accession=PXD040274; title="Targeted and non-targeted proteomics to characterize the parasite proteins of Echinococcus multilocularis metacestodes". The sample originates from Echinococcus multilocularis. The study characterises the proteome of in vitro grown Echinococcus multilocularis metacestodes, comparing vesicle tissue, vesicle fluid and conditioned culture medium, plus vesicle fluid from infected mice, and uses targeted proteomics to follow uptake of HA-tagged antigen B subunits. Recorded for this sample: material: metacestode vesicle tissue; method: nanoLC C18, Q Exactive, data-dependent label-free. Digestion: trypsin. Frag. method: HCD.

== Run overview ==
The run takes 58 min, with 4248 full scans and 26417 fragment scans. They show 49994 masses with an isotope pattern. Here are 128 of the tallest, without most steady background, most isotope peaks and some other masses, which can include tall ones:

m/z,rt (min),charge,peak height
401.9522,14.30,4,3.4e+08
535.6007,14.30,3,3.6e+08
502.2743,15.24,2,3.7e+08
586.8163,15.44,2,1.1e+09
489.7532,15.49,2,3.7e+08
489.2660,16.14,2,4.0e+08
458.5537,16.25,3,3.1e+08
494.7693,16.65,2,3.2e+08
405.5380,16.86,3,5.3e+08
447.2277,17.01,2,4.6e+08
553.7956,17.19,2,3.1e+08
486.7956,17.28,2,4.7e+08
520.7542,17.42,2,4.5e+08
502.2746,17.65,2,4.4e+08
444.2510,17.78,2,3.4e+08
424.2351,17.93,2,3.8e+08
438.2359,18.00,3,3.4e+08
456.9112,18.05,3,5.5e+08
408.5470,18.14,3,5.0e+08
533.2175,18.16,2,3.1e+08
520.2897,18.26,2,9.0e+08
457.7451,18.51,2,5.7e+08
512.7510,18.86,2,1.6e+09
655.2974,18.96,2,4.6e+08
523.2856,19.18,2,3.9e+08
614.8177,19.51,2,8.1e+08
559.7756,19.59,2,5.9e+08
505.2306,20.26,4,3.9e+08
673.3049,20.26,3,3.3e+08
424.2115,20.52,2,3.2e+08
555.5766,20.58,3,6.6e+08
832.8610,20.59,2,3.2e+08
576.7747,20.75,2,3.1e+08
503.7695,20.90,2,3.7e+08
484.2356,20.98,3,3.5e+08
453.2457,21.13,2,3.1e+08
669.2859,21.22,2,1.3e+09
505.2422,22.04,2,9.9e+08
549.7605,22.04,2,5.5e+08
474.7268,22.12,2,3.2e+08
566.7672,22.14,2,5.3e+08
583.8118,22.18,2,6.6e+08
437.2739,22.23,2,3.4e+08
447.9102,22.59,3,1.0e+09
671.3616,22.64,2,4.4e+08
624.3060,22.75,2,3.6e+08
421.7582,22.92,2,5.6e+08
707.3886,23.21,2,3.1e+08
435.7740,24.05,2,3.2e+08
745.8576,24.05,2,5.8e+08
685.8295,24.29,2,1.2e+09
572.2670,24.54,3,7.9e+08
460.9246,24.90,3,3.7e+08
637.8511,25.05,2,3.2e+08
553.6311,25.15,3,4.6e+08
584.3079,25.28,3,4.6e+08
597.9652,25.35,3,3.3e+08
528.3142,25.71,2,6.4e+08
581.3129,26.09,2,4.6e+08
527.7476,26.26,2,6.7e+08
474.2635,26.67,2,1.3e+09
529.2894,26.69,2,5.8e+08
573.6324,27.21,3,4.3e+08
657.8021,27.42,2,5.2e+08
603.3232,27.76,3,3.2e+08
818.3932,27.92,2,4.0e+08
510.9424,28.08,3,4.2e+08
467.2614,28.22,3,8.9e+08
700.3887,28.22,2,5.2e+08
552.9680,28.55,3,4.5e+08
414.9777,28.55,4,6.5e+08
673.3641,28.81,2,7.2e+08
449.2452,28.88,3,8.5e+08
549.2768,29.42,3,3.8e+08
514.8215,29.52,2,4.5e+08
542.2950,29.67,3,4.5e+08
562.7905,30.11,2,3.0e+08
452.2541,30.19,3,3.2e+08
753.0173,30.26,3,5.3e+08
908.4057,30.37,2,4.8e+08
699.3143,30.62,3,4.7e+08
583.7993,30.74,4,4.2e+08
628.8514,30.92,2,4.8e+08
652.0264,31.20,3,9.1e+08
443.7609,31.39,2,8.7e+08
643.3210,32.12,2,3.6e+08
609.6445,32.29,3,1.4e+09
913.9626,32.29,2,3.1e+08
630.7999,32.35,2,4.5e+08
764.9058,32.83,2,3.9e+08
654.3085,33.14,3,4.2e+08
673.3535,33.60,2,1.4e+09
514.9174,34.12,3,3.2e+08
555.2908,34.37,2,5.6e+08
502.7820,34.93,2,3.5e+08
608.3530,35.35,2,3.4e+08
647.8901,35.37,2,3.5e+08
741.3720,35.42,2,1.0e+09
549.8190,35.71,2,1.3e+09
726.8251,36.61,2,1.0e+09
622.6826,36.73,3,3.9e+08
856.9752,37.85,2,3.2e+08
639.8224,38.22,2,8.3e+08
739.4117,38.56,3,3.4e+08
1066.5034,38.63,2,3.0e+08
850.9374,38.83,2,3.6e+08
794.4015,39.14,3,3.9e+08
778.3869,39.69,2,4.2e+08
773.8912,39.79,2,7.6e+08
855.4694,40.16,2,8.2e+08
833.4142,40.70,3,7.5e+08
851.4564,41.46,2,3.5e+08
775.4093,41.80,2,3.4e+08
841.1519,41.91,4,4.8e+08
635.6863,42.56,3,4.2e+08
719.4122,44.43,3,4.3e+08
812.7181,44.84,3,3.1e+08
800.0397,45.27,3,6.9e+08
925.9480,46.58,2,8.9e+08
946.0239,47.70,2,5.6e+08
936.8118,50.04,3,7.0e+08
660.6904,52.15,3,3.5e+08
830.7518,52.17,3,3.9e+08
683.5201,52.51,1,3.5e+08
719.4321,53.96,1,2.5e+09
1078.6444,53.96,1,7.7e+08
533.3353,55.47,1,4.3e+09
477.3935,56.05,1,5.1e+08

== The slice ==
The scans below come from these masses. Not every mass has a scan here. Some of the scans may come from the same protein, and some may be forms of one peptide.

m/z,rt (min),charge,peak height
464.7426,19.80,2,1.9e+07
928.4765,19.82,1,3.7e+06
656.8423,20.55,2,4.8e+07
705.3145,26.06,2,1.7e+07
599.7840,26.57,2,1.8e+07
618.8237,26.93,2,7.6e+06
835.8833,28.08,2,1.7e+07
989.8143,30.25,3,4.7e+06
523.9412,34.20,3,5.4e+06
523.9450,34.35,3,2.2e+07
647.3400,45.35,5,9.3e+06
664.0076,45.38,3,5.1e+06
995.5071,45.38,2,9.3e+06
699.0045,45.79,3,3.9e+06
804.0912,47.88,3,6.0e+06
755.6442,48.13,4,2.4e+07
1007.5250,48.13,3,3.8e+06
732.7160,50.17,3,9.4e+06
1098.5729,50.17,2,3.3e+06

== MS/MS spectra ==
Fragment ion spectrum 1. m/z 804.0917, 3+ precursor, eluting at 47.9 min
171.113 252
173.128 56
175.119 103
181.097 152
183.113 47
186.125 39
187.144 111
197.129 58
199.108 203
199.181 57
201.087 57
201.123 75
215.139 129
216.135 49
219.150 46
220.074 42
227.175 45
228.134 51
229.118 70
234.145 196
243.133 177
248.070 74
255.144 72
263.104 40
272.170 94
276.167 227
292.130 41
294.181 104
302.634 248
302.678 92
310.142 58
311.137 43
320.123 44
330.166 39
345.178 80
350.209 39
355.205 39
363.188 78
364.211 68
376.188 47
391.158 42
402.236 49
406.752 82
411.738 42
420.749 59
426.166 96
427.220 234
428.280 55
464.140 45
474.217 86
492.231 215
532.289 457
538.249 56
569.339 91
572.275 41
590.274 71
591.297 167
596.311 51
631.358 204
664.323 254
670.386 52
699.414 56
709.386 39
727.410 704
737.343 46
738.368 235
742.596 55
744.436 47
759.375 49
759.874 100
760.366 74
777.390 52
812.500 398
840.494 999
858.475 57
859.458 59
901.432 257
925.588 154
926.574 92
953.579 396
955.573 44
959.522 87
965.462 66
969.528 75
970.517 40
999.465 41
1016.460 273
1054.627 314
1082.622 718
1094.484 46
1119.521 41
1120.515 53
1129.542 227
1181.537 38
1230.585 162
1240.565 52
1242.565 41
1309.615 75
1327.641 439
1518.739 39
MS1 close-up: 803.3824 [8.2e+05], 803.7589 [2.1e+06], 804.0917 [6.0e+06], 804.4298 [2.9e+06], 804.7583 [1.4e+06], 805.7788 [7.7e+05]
Explained peaks:
mz,ion
234.145,y2 +SK
363.188,y3 +E
492.231,y4 +E
591.297,y5 +V
738.368,y6 +F
901.432,y7 +Y
1016.460,y8 +D
1129.542,y9 +L
1230.585,y10 +T
1327.641,y11 +P
664.323,y11^2
569.339,b5
670.386,b6 +T
727.410,b7 +G
364.211,b7^2
840.494,b8 +I
420.749,b8^2
953.579,b9 +L
1082.622,b10 +E
959.522,b17^2
216.135,y2-18
345.178,y3-18
474.217,y4-18
276.167,b5-18^2
355.205,b7-18^2
699.414,a7
812.500,a8
925.588,a9
1054.627,a10
171.113,int GI
181.097,int PT-18
187.144,int LT-28
197.129,int LT-18
199.108,int PT
199.181,int IL-28
201.123,int LD-28
215.139,int LT
227.175,int IL
229.118,int LD
243.133,int EI
311.137,int YF
330.166,int TLD
376.188,int FVE
426.166,int DYF
427.220,int PTLD
Top hit: GREILTGILEPTLDYFVEESK with an M+1 precursor
How sure: 99%
From: Armadillo type fold (EmuJ_000222600, A0A087W110)

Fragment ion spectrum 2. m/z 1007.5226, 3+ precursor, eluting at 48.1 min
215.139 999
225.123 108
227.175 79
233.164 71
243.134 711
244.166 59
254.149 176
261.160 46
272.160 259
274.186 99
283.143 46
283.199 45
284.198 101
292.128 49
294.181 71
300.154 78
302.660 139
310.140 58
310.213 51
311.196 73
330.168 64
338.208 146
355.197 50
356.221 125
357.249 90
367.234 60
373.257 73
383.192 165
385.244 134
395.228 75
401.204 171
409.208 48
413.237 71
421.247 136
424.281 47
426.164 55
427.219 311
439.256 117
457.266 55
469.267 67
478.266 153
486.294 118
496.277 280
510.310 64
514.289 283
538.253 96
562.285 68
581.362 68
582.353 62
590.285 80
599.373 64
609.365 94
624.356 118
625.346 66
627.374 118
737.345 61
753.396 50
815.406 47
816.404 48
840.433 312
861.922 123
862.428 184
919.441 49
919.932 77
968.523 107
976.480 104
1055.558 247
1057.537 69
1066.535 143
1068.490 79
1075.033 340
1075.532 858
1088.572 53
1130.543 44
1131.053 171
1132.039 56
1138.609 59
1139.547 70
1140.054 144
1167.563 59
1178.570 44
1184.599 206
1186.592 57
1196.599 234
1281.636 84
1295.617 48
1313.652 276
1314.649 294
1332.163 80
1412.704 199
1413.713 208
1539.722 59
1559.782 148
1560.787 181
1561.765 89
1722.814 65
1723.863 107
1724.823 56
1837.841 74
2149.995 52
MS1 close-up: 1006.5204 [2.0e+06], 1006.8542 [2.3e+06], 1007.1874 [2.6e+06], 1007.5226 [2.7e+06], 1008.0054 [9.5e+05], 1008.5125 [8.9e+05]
Explained peaks:
mz,ion
274.186,y2 +VR
373.257,y3 +V
510.310,y4 +H
624.356,y5 +N
753.396,y6 +E
840.433,y7 +S
968.523,y8 +K
1055.558,y9 +S
1184.599,y10 +E
1313.652,y11 +E
1412.704,y12 +V
1559.782,y13 +F
1722.814,y14 +Y
861.922,y14^2
1837.841,y15 +D
919.441,y15^2
1075.033,y18^2 +PTL
1139.547,y19^2 +E
243.134,b2 +EI
356.221,b3 +L
457.266,b4 +T
514.289,b5 +G
627.374,b6 +I
1167.563,y10-17
1295.617,y11-18
1066.535,y18-17^2
1130.543,y19-18^2
1131.053,y19-17^2
225.123,b2-18
338.208,b3-18
439.256,b4-18
496.277,b5-18
609.365,b6-18
1314.649,b23-17^2
1413.713,b25-17^2
215.139,a2
486.294,a5
599.373,a6
227.175,int IL
254.149,int LTG-18
272.160,int LTG
284.198,int GIL
330.168,int TLD
385.244,int ILTG
413.237,int GILE
426.164,int DYF
427.219,int PTLD
590.285,int PTLDY
737.345,int PTLDYF
862.428,y14^2 iso1
1075.532,y18^2 iso1
1140.054,y19^2 iso1
1560.787,y13 iso1
Top hit: EILTGILEPTLDYFVEESKSENHVVR with an M+3 precursor
How sure: 99%
From: Armadillo type fold (EmuJ_000222600, A0A087W110)

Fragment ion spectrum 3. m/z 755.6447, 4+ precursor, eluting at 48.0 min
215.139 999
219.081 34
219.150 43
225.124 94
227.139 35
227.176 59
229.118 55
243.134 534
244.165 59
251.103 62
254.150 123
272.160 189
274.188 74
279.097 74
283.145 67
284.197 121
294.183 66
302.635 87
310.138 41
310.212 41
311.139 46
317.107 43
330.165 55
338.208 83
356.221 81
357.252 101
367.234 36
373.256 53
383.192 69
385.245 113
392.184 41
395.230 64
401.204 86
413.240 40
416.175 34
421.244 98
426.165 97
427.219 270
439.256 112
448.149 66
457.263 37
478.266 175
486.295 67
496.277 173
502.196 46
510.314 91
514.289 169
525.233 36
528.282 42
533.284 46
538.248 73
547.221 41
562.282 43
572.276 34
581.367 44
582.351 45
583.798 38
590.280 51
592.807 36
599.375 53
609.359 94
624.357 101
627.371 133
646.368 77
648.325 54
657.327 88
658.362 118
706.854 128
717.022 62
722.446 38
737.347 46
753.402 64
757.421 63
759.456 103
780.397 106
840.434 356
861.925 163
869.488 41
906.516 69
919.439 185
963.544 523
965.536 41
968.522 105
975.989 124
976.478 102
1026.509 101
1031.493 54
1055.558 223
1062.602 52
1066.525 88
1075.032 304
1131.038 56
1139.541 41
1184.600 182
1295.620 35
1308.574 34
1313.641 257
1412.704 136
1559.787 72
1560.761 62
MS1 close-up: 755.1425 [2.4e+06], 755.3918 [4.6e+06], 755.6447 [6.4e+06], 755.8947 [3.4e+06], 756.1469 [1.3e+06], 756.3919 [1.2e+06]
Explained peaks:
mz,ion
274.188,y2 +VR
373.256,y3 +V
510.314,y4 +H
624.357,y5 +N
753.402,y6 +E
840.434,y7 +S
968.522,y8 +K
1055.558,y9 +S
528.282,y9^2
1184.600,y10 +E
592.807,y10^2
1313.641,y11 +E
657.327,y11^2
1412.704,y12 +V
706.854,y12^2
1559.787,y13 +F
780.397,y13^2
861.925,y14^2 +Y
919.439,y15^2 +D
975.989,y16^2 +L
1026.509,y17^2 +T
1075.032,y18^2 +P
717.022,y18^3
1139.541,y19^2 +E
243.134,b2 +EI
356.221,b3 +L
457.263,b4 +T
514.289,b5 +G
627.371,b6 +I
869.488,b8 +LE
583.798,y10-18^2
1295.620,y11-18
648.325,y11-18^2
1066.525,y18-17^2
1131.038,y19-17^2
225.124,b2-18
338.208,b3-18
439.256,b4-18
496.277,b5-18
609.359,b6-18
722.446,b7-18
215.139,a2
486.295,a5
599.375,a6
227.176,int IL
229.118,int LD
251.103,int DY-28
254.150,int LTG-18
272.160,int LTG
279.097,int DY
283.145,int YF-28
284.197,int GIL
311.139,int YF
330.165,int TLD
385.245,int ILTG
392.184,int LDY
413.240,int GILE
426.165,int DYF
427.219,int PTLD
525.233,int DYFV
590.280,int PTLDY
737.347,int PTLDYF
Top hit: EILTGILEPTLDYFVEESKSENHVVR with an M+2 precursor
How sure: 99%
From: Armadillo type fold (EmuJ_000222600, A0A087W110)

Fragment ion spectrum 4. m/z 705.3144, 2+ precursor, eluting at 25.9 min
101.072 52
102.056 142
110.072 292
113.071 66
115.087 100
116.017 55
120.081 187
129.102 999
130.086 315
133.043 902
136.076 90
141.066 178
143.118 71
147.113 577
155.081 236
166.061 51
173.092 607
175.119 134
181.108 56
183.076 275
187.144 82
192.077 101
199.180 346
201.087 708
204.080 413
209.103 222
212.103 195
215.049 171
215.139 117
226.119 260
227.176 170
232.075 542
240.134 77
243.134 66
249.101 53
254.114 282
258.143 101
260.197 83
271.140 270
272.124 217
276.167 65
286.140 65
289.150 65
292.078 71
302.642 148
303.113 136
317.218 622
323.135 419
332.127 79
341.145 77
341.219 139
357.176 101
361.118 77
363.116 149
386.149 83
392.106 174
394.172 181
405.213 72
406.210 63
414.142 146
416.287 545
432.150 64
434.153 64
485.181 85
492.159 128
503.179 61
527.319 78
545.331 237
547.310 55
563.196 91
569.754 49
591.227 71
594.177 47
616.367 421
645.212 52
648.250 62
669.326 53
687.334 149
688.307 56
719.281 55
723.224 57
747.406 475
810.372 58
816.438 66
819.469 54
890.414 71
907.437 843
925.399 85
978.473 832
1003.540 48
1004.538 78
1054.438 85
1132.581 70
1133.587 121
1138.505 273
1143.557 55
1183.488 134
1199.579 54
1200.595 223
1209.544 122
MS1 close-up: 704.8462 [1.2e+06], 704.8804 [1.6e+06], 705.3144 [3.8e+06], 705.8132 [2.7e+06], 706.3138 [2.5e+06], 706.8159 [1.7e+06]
Explained peaks:
mz,ion
147.113,y1 +K
260.197,y2 +I
317.218,y3 +G
416.287,y4 +V
545.331,y5 +E
616.367,y6 +A
747.406,y7 +M
907.437,y8 +C[+57.0215]
978.473,y9 +A
1138.505,y10 +C[+57.0215]
569.754,y10^2
1209.544,y11 +A
201.087,b2 +EA
272.124,b3 +A
432.150,b4 +C[+57.0215]
129.102,y1-18
130.086,y1-17
527.319,y5-18
890.414,y8-17
183.076,b2-18
254.114,b3-18
414.142,b4-18
485.181,b5-18
645.212,b6-18
102.056,a1
173.092,a2
204.080,int AC[+57.0215]-28
232.075,int AC[+57.0215]
286.140,int EVG
292.078,int C[+57.0215]M
303.113,int AAC[+57.0215]
332.127,int MAE
357.176,int AEVG
363.116,int AC[+57.0215]M
392.106,int C[+57.0215]AC[+57.0215]
434.153,int AC[+57.0215]MA
492.159,int C[+57.0215]MAE
133.043,imm C(cam)
Top hit: EAAC[+57.0215]AC[+57.0215]MAEVGIK
How sure: 99%
From: Armadillo type fold (EmuJ_000222600, A0A087W110)
Apparently also in the isolation window: LLEEDFEQSSGR, charge 2, m/z 705.33; its peaks: y1 175.119, b2 227.176, y7 810.372, y8 925.399, y9 1054.438, y10 1183.488

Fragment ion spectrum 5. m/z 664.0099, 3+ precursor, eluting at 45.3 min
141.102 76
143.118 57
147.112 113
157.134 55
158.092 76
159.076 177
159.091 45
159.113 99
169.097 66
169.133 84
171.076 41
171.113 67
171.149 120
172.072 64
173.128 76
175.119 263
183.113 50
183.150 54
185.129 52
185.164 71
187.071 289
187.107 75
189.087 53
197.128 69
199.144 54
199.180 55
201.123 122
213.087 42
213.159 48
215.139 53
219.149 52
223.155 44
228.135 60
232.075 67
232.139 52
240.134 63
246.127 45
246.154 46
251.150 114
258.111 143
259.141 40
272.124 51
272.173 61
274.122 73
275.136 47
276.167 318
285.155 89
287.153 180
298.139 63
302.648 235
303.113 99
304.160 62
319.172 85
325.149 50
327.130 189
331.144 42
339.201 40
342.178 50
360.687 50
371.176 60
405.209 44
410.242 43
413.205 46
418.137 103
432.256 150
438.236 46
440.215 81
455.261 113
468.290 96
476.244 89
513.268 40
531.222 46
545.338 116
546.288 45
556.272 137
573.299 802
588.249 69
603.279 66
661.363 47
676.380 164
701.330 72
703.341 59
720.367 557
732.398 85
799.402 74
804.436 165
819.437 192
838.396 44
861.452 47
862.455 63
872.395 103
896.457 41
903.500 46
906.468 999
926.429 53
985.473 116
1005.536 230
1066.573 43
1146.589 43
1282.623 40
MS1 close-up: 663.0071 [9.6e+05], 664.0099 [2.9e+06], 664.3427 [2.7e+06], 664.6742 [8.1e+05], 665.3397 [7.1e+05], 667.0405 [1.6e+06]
Explained peaks:
mz,ion
175.119,y1 +R
276.167,y2 +T
405.209,y3 +E
476.244,y4 +A
573.299,y5 +P
287.153,y5^2
720.367,y6 +F
360.687,y6^2
819.437,y7 +V
906.468,y8 +S
1005.536,y9 +V
187.071,b2 +DA
258.111,b3 +A
418.137,b4 +C[+57.0215]
531.222,b5 +I
588.249,b6 +G
701.330,b7 +L
872.395,b9 +GN
985.473,b10 +L
158.092,y1-17
259.141,y2-17
556.272,y5-17
703.341,y6-17
159.076,a2
141.102,int PA-28
143.118,int IG-28
159.113,int VS-28
169.097,int PA
171.113,int IG
172.072,int GN
185.164,int LV-28
187.107,int VS
213.159,int LV
228.135,int NL
232.075,int AC[+57.0215]
246.127,int C[+57.0215]I-28
274.122,int C[+57.0215]I
285.155,int LGN
298.139,int PAE
303.113,int AAC[+57.0215]
331.144,int C[+57.0215]IG
342.178,int GLGN
Top hit: DAAC[+57.0215]IGLGNLVSVFPAETR
How sure: 99%
From: Armadillo type fold (EmuJ_000222600, A0A087W110)

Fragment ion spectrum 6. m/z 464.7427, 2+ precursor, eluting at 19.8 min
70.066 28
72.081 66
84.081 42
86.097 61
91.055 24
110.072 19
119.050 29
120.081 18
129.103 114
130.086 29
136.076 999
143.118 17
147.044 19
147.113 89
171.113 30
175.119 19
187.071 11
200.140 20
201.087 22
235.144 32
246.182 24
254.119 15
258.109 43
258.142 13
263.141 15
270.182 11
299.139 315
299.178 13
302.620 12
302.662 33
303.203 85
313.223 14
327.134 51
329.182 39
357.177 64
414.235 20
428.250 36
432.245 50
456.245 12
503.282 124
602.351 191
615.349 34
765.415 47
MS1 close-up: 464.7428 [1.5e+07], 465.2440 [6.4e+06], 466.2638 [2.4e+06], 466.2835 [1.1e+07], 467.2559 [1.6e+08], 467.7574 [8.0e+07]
Explained peaks:
mz,ion
147.113,y1 +K
246.182,y2 +V
303.203,y3 +G
432.245,y4 +E
503.282,y5 +A
602.351,y6 +V
765.415,y7 +Y
327.134,b2 +YY
129.103,y1-18
130.086,y1-17
414.235,y4-18
299.139,a2
143.118,int VA-28
171.113,int VA
187.071,int EG
201.087,int AE
235.144,int YV-28
258.109,int AEG
263.141,int YV
357.177,int VAEG
72.081,imm V
84.081,imm K-17
136.076,imm Y
Top hit: YYVAEGVK
How sure: 99%
From: Armadillo type fold (EmuJ_000222600, A0A087W110)

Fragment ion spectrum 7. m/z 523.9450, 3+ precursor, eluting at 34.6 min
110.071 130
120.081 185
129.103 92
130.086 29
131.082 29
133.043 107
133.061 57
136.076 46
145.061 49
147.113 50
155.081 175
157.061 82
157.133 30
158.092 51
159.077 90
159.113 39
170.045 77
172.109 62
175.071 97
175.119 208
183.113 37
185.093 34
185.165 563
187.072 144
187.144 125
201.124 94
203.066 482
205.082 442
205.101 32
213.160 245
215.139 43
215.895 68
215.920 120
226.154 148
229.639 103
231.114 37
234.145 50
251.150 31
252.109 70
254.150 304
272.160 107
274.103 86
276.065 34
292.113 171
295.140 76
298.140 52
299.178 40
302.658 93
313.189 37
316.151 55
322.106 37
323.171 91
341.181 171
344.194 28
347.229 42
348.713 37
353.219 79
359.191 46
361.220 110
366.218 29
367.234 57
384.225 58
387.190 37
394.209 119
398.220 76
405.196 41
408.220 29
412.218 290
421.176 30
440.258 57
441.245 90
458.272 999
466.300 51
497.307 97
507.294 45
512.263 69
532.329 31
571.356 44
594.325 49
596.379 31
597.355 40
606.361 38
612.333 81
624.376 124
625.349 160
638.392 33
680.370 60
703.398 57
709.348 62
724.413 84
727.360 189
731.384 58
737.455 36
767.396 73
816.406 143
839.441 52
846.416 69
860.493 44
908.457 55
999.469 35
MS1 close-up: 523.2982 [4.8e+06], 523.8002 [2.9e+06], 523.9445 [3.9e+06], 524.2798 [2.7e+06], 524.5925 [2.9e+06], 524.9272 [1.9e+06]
Explained peaks:
mz,ion
175.119,y1 +R
361.220,y3 +SV
458.272,y4 +P
229.639,y4^2
571.356,y5 +I
731.384,y6 +C[+57.0215]
846.416,y7 +D
398.220,b3 +FLH
512.263,b4 +N
625.349,b5 +L
724.413,b6 +V
839.441,b7 +D
999.469,b8 +C[+57.0215]
158.092,y1-17
344.194,y3-17
172.109,y3-18^2
440.258,y4-18
441.245,y4-17
597.355,a5
110.071,imm H
120.081,imm F
133.043,imm C(cam)
Top hit: FLHNLVDC[+57.0215]IPSVR
How sure: 99%
From: Armadillo type fold (EmuJ_000222600, A0A087W110)

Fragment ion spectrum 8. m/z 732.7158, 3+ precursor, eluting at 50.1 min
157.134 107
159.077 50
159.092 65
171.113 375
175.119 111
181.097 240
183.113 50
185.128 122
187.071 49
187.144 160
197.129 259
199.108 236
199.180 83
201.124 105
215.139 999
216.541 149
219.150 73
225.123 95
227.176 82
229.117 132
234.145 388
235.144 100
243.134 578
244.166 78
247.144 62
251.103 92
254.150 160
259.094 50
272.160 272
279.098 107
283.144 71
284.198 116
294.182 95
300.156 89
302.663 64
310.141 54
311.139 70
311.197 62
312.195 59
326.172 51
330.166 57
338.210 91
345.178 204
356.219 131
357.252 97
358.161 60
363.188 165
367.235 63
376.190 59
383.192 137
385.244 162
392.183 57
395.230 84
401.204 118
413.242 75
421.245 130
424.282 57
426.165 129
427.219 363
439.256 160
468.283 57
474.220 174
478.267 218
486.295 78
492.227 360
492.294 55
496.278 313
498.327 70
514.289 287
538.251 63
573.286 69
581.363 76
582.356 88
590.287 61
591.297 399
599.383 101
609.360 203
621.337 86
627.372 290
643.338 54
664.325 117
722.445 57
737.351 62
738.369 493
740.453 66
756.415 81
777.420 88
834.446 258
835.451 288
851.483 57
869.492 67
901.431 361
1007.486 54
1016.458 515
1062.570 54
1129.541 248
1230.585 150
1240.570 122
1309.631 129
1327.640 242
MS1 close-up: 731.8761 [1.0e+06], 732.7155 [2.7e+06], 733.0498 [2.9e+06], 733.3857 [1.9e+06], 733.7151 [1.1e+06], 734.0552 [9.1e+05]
Explained peaks:
mz,ion
234.145,y2 +SK
363.188,y3 +E
492.227,y4 +E
591.297,y5 +V
738.369,y6 +F
901.431,y7 +Y
1016.458,y8 +D
1129.541,y9 +L
1230.585,y10 +T
1327.640,y11 +P
664.325,y11^2
243.134,b2 +EI
356.219,b3 +L
514.289,b5 +TG
627.372,b6 +I
740.453,b7 +L
869.492,b8 +E
345.178,y3-18
474.220,y4-18
573.286,y5-18
1309.631,y11-18
225.123,b2-18
338.210,b3-18
439.256,b4-18
496.278,b5-18
609.360,b6-18
722.445,b7-18
851.483,b8-18
215.139,a2
486.295,a5
159.077,int TG
171.113,int GI
181.097,int PT-18
199.108,int PT
199.180,int IL-28
201.124,int LD-28
219.150,int FV-28
227.176,int IL
229.117,int LD
247.144,int FV
251.103,int DY-28
254.150,int LTG-18
259.094,int EE
272.160,int LTG
279.098,int DY
283.144,int YF-28
284.198,int GIL
311.139,int YF
330.166,int TLD
358.161,int VEE
376.190,int FVE
385.244,int ILTG
392.183,int LDY
413.242,int GILE
426.165,int DYF
427.219,int PTLD
737.351,int PTLDYF
Top hit: EILTGILEPTLDYFVEESK
How sure: 99%
From: Armadillo type fold (EmuJ_000222600, A0A087W110)

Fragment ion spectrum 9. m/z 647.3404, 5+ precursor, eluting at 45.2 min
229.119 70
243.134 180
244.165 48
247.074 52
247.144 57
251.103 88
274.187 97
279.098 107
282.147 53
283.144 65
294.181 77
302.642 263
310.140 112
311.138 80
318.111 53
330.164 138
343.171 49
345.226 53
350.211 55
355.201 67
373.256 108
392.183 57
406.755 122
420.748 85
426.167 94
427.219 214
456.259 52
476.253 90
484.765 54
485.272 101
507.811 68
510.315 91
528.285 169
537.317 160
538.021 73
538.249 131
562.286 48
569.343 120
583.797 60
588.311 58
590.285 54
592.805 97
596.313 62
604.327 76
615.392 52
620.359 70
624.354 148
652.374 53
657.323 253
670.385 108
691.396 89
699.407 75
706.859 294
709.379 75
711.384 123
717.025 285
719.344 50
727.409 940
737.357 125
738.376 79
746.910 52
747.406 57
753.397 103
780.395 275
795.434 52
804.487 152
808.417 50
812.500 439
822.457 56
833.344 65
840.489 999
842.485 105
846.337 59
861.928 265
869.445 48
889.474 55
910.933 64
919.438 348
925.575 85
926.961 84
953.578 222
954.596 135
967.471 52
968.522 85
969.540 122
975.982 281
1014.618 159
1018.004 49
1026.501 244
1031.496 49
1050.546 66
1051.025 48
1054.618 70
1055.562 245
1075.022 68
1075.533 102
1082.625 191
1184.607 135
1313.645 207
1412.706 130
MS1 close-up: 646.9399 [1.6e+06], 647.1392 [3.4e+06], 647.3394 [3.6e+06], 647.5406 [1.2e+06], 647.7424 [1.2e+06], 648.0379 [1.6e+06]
Explained peaks:
mz,ion
274.187,y2 +VR
373.256,y3 +V
510.315,y4 +H
624.354,y5 +N
753.397,y6 +E
968.522,y8 +KS
484.765,y8^2
1055.562,y9 +S
528.285,y9^2
1184.607,y10 +E
592.805,y10^2
1313.645,y11 +E
657.323,y11^2
1412.706,y12 +V
706.859,y12^2
780.395,y13^2 +F
861.928,y14^2 +Y
919.438,y15^2 +D
975.982,y16^2 +L
1026.501,y17^2 +T
1075.022,y18^2 +P
717.025,y18^3
343.171,b3 +GRE
456.259,b4 +I
569.343,b5 +L
670.385,b6 +T
727.409,b7 +G
840.489,b8 +I
420.748,b8^2
953.578,b9 +L
1082.625,b10 +E
247.144,y4-17^2
476.253,y8-17^2
583.797,y10-18^2
910.933,y15-17^2
967.471,y16-17^2
1018.004,y17-17^2
652.374,b6-18
355.201,b7-18^2
812.500,a8
808.417,prec^4
229.119,int LD
243.134,int EI
251.103,int DY-28
279.098,int DY
283.144,int YF-28
311.138,int YF
330.164,int TLD
392.183,int LDY
426.167,int DYF
427.219,int PTLD
590.285,int PTLDY
1075.533,y18^2 iso1
Top hit: GREILTGILEPTLDYFVEESKSENHVVR with an M+2 precursor
How sure: 99%
From: Armadillo type fold (EmuJ_000222600, A0A087W110)

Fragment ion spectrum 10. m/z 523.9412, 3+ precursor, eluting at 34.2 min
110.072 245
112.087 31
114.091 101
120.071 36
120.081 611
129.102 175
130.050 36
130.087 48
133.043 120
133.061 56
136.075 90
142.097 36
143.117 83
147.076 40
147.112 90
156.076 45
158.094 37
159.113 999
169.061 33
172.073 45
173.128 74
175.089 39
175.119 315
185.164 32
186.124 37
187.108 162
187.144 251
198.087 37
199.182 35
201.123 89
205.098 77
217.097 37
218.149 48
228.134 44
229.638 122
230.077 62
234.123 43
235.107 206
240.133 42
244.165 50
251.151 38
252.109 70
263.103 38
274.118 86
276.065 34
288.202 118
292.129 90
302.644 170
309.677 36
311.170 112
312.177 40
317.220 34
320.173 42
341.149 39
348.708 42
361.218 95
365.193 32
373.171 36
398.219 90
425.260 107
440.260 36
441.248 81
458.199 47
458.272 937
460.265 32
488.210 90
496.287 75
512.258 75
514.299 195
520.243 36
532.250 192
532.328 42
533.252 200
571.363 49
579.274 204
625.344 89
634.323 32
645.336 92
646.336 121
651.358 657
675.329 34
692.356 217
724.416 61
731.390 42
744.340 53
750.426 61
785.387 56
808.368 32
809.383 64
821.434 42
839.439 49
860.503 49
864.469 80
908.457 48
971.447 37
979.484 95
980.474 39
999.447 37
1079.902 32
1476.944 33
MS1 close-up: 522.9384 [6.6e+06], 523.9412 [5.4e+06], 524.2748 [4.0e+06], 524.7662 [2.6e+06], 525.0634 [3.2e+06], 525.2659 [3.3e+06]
The same precursor as scan 7 and at about the same time. Recurring here: scan 7's b6, b7, y1, y3, y4, y4^2, y5 and y6.
Explained peaks:
mz,ion
175.119,y1 +R
361.218,y3 +SV
458.272,y4 +P
229.638,y4^2
571.363,y5 +I
731.390,y6 +C[+57.0215]
398.219,b3 +FLH
512.258,b4 +N
625.344,b5 +L
724.416,b6 +V
839.439,b7 +D
158.094,y1-17
440.260,y4-18
441.248,y4-17
646.336,y11-18^2
821.434,b7-18
365.193,int LHN
110.072,imm H
112.087,imm R-17
120.081,imm F
133.043,imm C(cam)
Top hit: FLHNLVDC[+57.0215]IPSVR
How sure: 90%
From: Armadillo type fold (EmuJ_000222600, A0A087W110)

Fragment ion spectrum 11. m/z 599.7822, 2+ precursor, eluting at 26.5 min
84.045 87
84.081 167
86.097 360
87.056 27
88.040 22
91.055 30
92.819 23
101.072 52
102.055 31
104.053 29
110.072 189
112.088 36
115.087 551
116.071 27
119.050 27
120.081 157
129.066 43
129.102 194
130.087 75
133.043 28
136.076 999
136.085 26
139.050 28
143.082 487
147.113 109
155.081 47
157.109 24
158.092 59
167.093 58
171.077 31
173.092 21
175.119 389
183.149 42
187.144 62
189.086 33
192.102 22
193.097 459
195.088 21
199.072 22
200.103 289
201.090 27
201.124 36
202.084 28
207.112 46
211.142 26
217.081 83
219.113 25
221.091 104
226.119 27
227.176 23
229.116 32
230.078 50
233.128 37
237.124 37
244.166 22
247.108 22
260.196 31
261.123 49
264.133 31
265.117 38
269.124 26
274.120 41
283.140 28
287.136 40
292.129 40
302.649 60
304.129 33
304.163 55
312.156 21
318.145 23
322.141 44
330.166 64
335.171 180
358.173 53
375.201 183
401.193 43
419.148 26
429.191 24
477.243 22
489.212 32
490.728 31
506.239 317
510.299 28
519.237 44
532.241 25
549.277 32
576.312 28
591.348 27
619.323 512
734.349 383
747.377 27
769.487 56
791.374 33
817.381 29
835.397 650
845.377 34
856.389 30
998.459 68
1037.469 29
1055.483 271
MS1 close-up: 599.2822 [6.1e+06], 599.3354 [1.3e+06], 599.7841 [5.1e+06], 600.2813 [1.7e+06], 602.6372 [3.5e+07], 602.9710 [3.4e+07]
Explained peaks:
mz,ion
175.119,y1 +R
304.163,y2 +E
375.201,y3 +A
506.239,y4 +M
619.323,y5 +L
734.349,y6 +D
835.397,y7 +T
998.459,y8 +Y
1055.483,y9 +G
143.082,b2 +AA
200.103,b3 +G
157.109,y1-18
158.092,y1-17
287.136,y2-17
358.173,y3-17
489.212,y4-17
817.381,y7-18
490.728,y8-18^2
1037.469,y9-18
519.237,y9-18^2
115.087,a2
101.072,int AG-28
129.066,int AG
189.086,int TD-28
193.097,int GY-28
199.072,int TD-18
201.124,int DL-28
217.081,int TD
221.091,int GY
229.116,int DL
237.124,int YT-28
247.108,int YT-18
265.117,int YT
292.129,int AGY
304.129,int GYT-18
312.156,int TDL-18
322.141,int GYT
330.166,int TDL
84.045,imm E-18
86.097,imm L/I
88.040,imm D
102.055,imm E
104.053,imm M
112.088,imm R-17
136.076,imm Y
Top hit: AAGYTDLMAER with an M+1 precursor
How sure: 99%
From: Armadillo type fold (EmuJ_000222600, A0A087W110)

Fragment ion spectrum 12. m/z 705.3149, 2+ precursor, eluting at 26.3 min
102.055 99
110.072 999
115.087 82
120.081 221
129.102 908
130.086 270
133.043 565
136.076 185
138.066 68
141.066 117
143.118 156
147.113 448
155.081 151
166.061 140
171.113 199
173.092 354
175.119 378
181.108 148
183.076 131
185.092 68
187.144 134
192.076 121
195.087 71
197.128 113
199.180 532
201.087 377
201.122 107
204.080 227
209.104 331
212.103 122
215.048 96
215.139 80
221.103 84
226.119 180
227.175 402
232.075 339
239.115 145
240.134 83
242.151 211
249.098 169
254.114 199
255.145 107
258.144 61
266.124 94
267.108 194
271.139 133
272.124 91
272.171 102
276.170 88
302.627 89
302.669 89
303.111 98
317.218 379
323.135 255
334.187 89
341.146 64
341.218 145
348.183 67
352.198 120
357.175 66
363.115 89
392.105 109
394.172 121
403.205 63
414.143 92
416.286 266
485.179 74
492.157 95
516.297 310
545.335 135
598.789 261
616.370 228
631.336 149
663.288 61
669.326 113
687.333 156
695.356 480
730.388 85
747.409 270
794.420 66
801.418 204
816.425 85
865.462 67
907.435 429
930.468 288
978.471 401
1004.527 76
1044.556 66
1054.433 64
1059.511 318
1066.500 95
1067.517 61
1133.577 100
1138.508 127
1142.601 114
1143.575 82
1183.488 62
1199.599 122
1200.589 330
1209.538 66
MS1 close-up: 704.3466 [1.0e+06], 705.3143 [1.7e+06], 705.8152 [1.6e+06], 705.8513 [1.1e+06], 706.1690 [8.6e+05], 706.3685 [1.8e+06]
The same precursor as scan 4 and at about the same time. Shared peaks include that scan's y4, y5, y6, y7, y8, y9, y10 and y11.
Explained peaks:
mz,ion
147.113,y1 +K
317.218,y3 +GI
416.286,y4 +V
545.335,y5 +E
616.370,y6 +A
747.409,y7 +M
907.435,y8 +C[+57.0215]
978.471,y9 +A
1138.508,y10 +C[+57.0215]
1209.538,y11 +A
201.087,b2 +EA
272.124,b3 +A
129.102,y1-18
130.086,y1-17
730.388,y7-17
183.076,b2-18
254.114,b3-18
414.143,b4-18
485.179,b5-18
102.055,a1
173.092,a2
303.111,int AAC[+57.0215]
357.175,int AEVG
363.115,int AC[+57.0215]M
392.105,int C[+57.0215]AC[+57.0215]
492.157,int C[+57.0215]MAE
133.043,imm C(cam)
Top hit: EAAC[+57.0215]AC[+57.0215]MAEVGIK
How sure: 99%
From: Armadillo type fold (EmuJ_000222600, A0A087W110)

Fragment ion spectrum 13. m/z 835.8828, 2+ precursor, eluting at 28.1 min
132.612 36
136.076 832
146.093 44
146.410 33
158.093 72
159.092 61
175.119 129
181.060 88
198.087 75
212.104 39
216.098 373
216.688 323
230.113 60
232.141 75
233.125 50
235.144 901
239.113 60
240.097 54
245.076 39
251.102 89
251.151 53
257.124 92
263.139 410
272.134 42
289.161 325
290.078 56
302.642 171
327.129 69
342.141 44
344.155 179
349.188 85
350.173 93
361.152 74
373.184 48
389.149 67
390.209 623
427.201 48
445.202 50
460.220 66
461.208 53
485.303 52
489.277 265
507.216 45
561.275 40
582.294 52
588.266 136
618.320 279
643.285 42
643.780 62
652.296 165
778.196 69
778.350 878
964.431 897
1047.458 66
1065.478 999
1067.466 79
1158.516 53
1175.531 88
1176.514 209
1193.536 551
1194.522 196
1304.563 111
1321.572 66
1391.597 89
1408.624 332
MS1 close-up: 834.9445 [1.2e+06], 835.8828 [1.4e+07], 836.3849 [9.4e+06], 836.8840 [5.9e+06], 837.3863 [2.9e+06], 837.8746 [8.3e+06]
Explained peaks:
mz,ion
175.119,y1 +R
232.141,y2 +G
289.161,y3 +G
390.209,y4 +T
489.277,y5 +V
618.320,y6 +E
778.350,y7 +C[+57.0215]
964.431,y8 +W
1065.478,y9 +T
1193.536,y10 +Q
1408.624,y12 +SQ
263.139,b2 +VY
350.173,b3 +S
158.093,y1-17
272.134,y3-17
373.184,y4-17
1047.458,y9-18
1175.531,y10-18
1176.514,y10-17
1304.563,y11-17
652.296,y11-18^2
1391.597,y12-17
460.220,b4-18
235.144,a2
198.087,int SQ-18
212.104,int QT-18
216.098,int SQ
230.113,int QT
251.102,int YS
257.124,int QQ
290.078,int C[+57.0215]E
344.155,int SQQ
389.149,int C[+57.0215]EV
445.202,int SQQT
507.216,int YSQQ
136.076,imm Y
159.092,imm W
Top hit: VYSQQTWC[+57.0215]EVTGGR
How sure: 99%
From: Armadillo type fold (EmuJ_000222600, A0A087W110)

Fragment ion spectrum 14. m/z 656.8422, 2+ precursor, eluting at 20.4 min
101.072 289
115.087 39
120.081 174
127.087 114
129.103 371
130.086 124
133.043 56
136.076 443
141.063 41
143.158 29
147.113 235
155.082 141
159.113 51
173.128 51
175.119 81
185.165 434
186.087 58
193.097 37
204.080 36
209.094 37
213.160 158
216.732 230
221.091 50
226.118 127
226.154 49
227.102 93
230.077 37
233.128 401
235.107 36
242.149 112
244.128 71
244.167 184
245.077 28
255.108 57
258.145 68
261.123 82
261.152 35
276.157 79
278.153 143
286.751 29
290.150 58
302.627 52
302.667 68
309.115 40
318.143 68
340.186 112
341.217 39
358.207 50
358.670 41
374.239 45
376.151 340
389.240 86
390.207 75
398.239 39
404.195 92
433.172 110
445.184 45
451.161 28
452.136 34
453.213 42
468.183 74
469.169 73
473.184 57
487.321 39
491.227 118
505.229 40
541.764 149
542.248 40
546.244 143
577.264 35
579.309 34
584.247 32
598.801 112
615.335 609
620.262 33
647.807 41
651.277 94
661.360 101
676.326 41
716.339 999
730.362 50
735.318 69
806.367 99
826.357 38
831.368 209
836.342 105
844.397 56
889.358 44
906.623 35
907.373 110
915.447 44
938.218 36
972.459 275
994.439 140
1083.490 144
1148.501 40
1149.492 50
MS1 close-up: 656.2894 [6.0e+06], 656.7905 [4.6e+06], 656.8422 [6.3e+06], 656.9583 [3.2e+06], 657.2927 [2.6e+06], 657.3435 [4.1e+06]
Explained peaks:
mz,ion
147.113,y1 +K
276.157,y2 +E
389.240,y3 +L
615.335,y5 +PE
730.362,y6 +D
844.397,y7 +N
915.447,y8 +A
972.459,y9 +G
213.160,b2 +VL
341.217,b3 +Q
398.239,b4 +G
129.103,y1-18
130.086,y1-17
258.145,y2-18
1083.490,y10-17
541.764,y10-18^2
542.248,y10-17^2
598.801,y11-17^2
185.165,a2
340.186,int PEL
101.072,imm Q
Top hit: VLQGANDPELEK
How sure: 99%
From: Armadillo type fold (EmuJ_000222600, A0A087W110)
Apparently also in the isolation window: YGPYDPQSC[+57.0215]PK, charge 2, m/z 656.29; its peaks: b2 221.091, y2 244.167, b3 318.143, y3 404.195, y4 491.227, y6 716.339, y7 831.368, y10 1148.501

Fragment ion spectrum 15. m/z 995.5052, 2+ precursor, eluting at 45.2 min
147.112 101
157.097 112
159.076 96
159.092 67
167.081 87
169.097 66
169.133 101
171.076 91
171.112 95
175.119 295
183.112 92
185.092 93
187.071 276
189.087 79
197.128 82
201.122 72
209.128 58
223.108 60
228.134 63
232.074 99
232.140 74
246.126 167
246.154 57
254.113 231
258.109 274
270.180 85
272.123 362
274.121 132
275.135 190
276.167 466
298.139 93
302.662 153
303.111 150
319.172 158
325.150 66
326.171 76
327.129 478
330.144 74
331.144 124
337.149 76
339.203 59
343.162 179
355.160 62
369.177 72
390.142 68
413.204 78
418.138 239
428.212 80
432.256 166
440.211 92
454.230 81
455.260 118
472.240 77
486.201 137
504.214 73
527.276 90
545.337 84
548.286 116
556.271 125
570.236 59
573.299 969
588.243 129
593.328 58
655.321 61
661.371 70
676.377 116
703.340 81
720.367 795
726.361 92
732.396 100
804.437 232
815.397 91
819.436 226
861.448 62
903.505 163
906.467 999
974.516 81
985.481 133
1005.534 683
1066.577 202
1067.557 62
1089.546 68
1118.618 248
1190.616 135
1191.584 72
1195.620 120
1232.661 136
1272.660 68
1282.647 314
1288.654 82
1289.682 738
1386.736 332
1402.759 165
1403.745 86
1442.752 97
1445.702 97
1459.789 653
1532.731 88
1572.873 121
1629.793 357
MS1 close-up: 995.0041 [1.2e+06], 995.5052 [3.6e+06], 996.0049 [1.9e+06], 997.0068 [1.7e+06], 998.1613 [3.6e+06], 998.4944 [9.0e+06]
The same neutral mass as scan 5, at another charge and at about the same time. Shared peaks include that scan's b10, y1, y2, y5, y6, y7, y8 and y9.
Explained peaks:
mz,ion
175.119,y1 +R
276.167,y2 +T
573.299,y5 +PAE
720.367,y6 +F
819.436,y7 +V
906.467,y8 +S
1005.534,y9 +V
1118.618,y10 +L
1232.661,y11 +N
1289.682,y12 +G
1402.759,y13 +L
1459.789,y14 +G
1572.873,y15 +I
187.071,b2 +DA
258.109,b3 +A
418.138,b4 +C[+57.0215]
588.243,b6 +IG
985.481,b10
556.271,y5-17
703.340,y6-17
1272.660,y12-17
1442.752,y14-17
570.236,b6-18
159.076,a2
390.142,a4
169.097,int PA
171.112,int IG
228.134,int NL
232.074,int AC[+57.0215]
246.126,int C[+57.0215]I-28
274.121,int C[+57.0215]I
298.139,int PAE
303.111,int AAC[+57.0215]
331.144,int C[+57.0215]IG
Top hit: DAAC[+57.0215]IGLGNLVSVFPAETR
How sure: 99%
From: Armadillo type fold (EmuJ_000222600, A0A087W110)

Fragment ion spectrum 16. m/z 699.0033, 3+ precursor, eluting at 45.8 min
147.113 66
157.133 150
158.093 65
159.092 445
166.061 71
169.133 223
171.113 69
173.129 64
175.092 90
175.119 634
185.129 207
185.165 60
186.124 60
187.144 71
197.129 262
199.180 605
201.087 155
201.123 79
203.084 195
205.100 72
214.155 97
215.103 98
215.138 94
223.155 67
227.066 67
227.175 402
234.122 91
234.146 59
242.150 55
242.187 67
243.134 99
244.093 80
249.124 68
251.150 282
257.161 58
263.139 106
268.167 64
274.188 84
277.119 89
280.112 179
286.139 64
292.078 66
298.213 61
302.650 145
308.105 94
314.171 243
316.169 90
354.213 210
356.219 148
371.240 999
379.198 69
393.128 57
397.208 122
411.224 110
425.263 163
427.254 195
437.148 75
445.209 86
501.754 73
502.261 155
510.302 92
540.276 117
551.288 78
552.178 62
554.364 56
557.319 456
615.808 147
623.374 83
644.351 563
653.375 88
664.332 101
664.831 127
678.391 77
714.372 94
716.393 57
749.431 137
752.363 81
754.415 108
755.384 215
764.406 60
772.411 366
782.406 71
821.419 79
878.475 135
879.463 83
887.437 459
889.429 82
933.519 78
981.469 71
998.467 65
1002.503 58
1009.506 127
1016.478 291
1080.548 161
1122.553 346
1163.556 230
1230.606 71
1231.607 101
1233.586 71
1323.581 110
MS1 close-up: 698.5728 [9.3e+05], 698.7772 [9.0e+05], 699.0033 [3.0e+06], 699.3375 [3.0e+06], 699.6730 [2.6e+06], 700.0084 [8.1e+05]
Explained peaks:
mz,ion
175.119,y1 +R
274.188,y2 +V
371.240,y3 +P
186.124,y3^2
557.319,y4 +W
644.351,y5 +S
772.411,y6 +Q
887.437,y7 +D
1016.478,y8 +E
1163.556,y9 +F
227.175,b2 +LL
356.219,b3 +E
427.254,b4 +A
158.093,y1-17
257.161,y2-17
354.213,y3-17
755.384,y6-17
998.467,y8-18
623.374,b6-18
754.415,b7-18
199.180,a2
157.133,int AL-28
169.133,int PV-28
185.129,int AL
187.144,int LT-28
197.129,int PV
201.087,int EA
215.138,int LT
243.134,int LE
244.093,int DQ
249.124,int FE-28
277.119,int FE
280.112,int C[+57.0215]F-28
292.078,int MC[+57.0215]
308.105,int C[+57.0215]F
314.171,int LEA
393.128,int TMC[+57.0215]
437.148,int C[+57.0215]FE
552.178,int C[+57.0215]FED
159.092,imm W
Top hit: LLEALTMC[+57.0215]FEDQSWPVR
How sure: 99%
From: Armadillo type fold (EmuJ_000222600, A0A087W110)
Apparently also in the isolation window: LHSDLADHLVEPVVDAVLAIKQPNEELDLHR, charge 5, m/z 697.97; its peaks: b2 251.150, y3 425.263, y5 653.375, b9 1002.503, y9 1122.553, b11 1230.606

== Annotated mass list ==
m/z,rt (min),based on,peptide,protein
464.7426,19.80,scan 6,YYVAEGVK,Armadillo type fold (A0A087W110)
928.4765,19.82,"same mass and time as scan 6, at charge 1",YYVAEGVK,Armadillo type fold (A0A087W110)
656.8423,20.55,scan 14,VLQGANDPELEK,Armadillo type fold (A0A087W110)
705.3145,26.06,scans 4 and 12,EAAC[+57.0215]AC[+57.0215]MAEVGIK,Armadillo type fold (A0A087W110)
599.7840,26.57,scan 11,AAGYTDLMAER with an M+1 precursor,Armadillo type fold (A0A087W110)
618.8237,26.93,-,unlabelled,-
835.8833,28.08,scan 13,VYSQQTWC[+57.0215]EVTGGR,Armadillo type fold (A0A087W110)
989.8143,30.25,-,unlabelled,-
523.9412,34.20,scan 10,FLHNLVDC[+57.0215]IPSVR,Armadillo type fold (A0A087W110)
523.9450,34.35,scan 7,FLHNLVDC[+57.0215]IPSVR,Armadillo type fold (A0A087W110)
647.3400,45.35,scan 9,GREILTGILEPTLDYFVEESKSENHVVR with an M+2 precursor,Armadillo type fold (A0A087W110)
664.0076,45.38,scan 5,DAAC[+57.0215]IGLGNLVSVFPAETR,Armadillo type fold (A0A087W110)
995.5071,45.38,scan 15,DAAC[+57.0215]IGLGNLVSVFPAETR,Armadillo type fold (A0A087W110)
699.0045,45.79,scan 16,LLEALTMC[+57.0215]FEDQSWPVR,Armadillo type fold (A0A087W110)
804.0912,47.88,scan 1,GREILTGILEPTLDYFVEESK with an M+1 precursor,Armadillo type fold (A0A087W110)
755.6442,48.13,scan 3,EILTGILEPTLDYFVEESKSENHVVR with an M+2 precursor,Armadillo type fold (A0A087W110)
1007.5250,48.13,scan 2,EILTGILEPTLDYFVEESKSENHVVR with an M+3 precursor,Armadillo type fold (A0A087W110)
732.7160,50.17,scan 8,EILTGILEPTLDYFVEESK,Armadillo type fold (A0A087W110)
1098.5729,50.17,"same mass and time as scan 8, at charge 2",EILTGILEPTLDYFVEESK,Armadillo type fold (A0A087W110)

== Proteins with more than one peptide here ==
- Scans 1, 2, 3, 4, 5, 6, 7, 8, 9, 10, 11, 12, 13, 14, 15 and 16: 12 peptides of Armadillo type fold (EmuJ_000222600, A0A087W110). These scans cover residues 309-371, 384-443 and 453-464 of its 678 residues.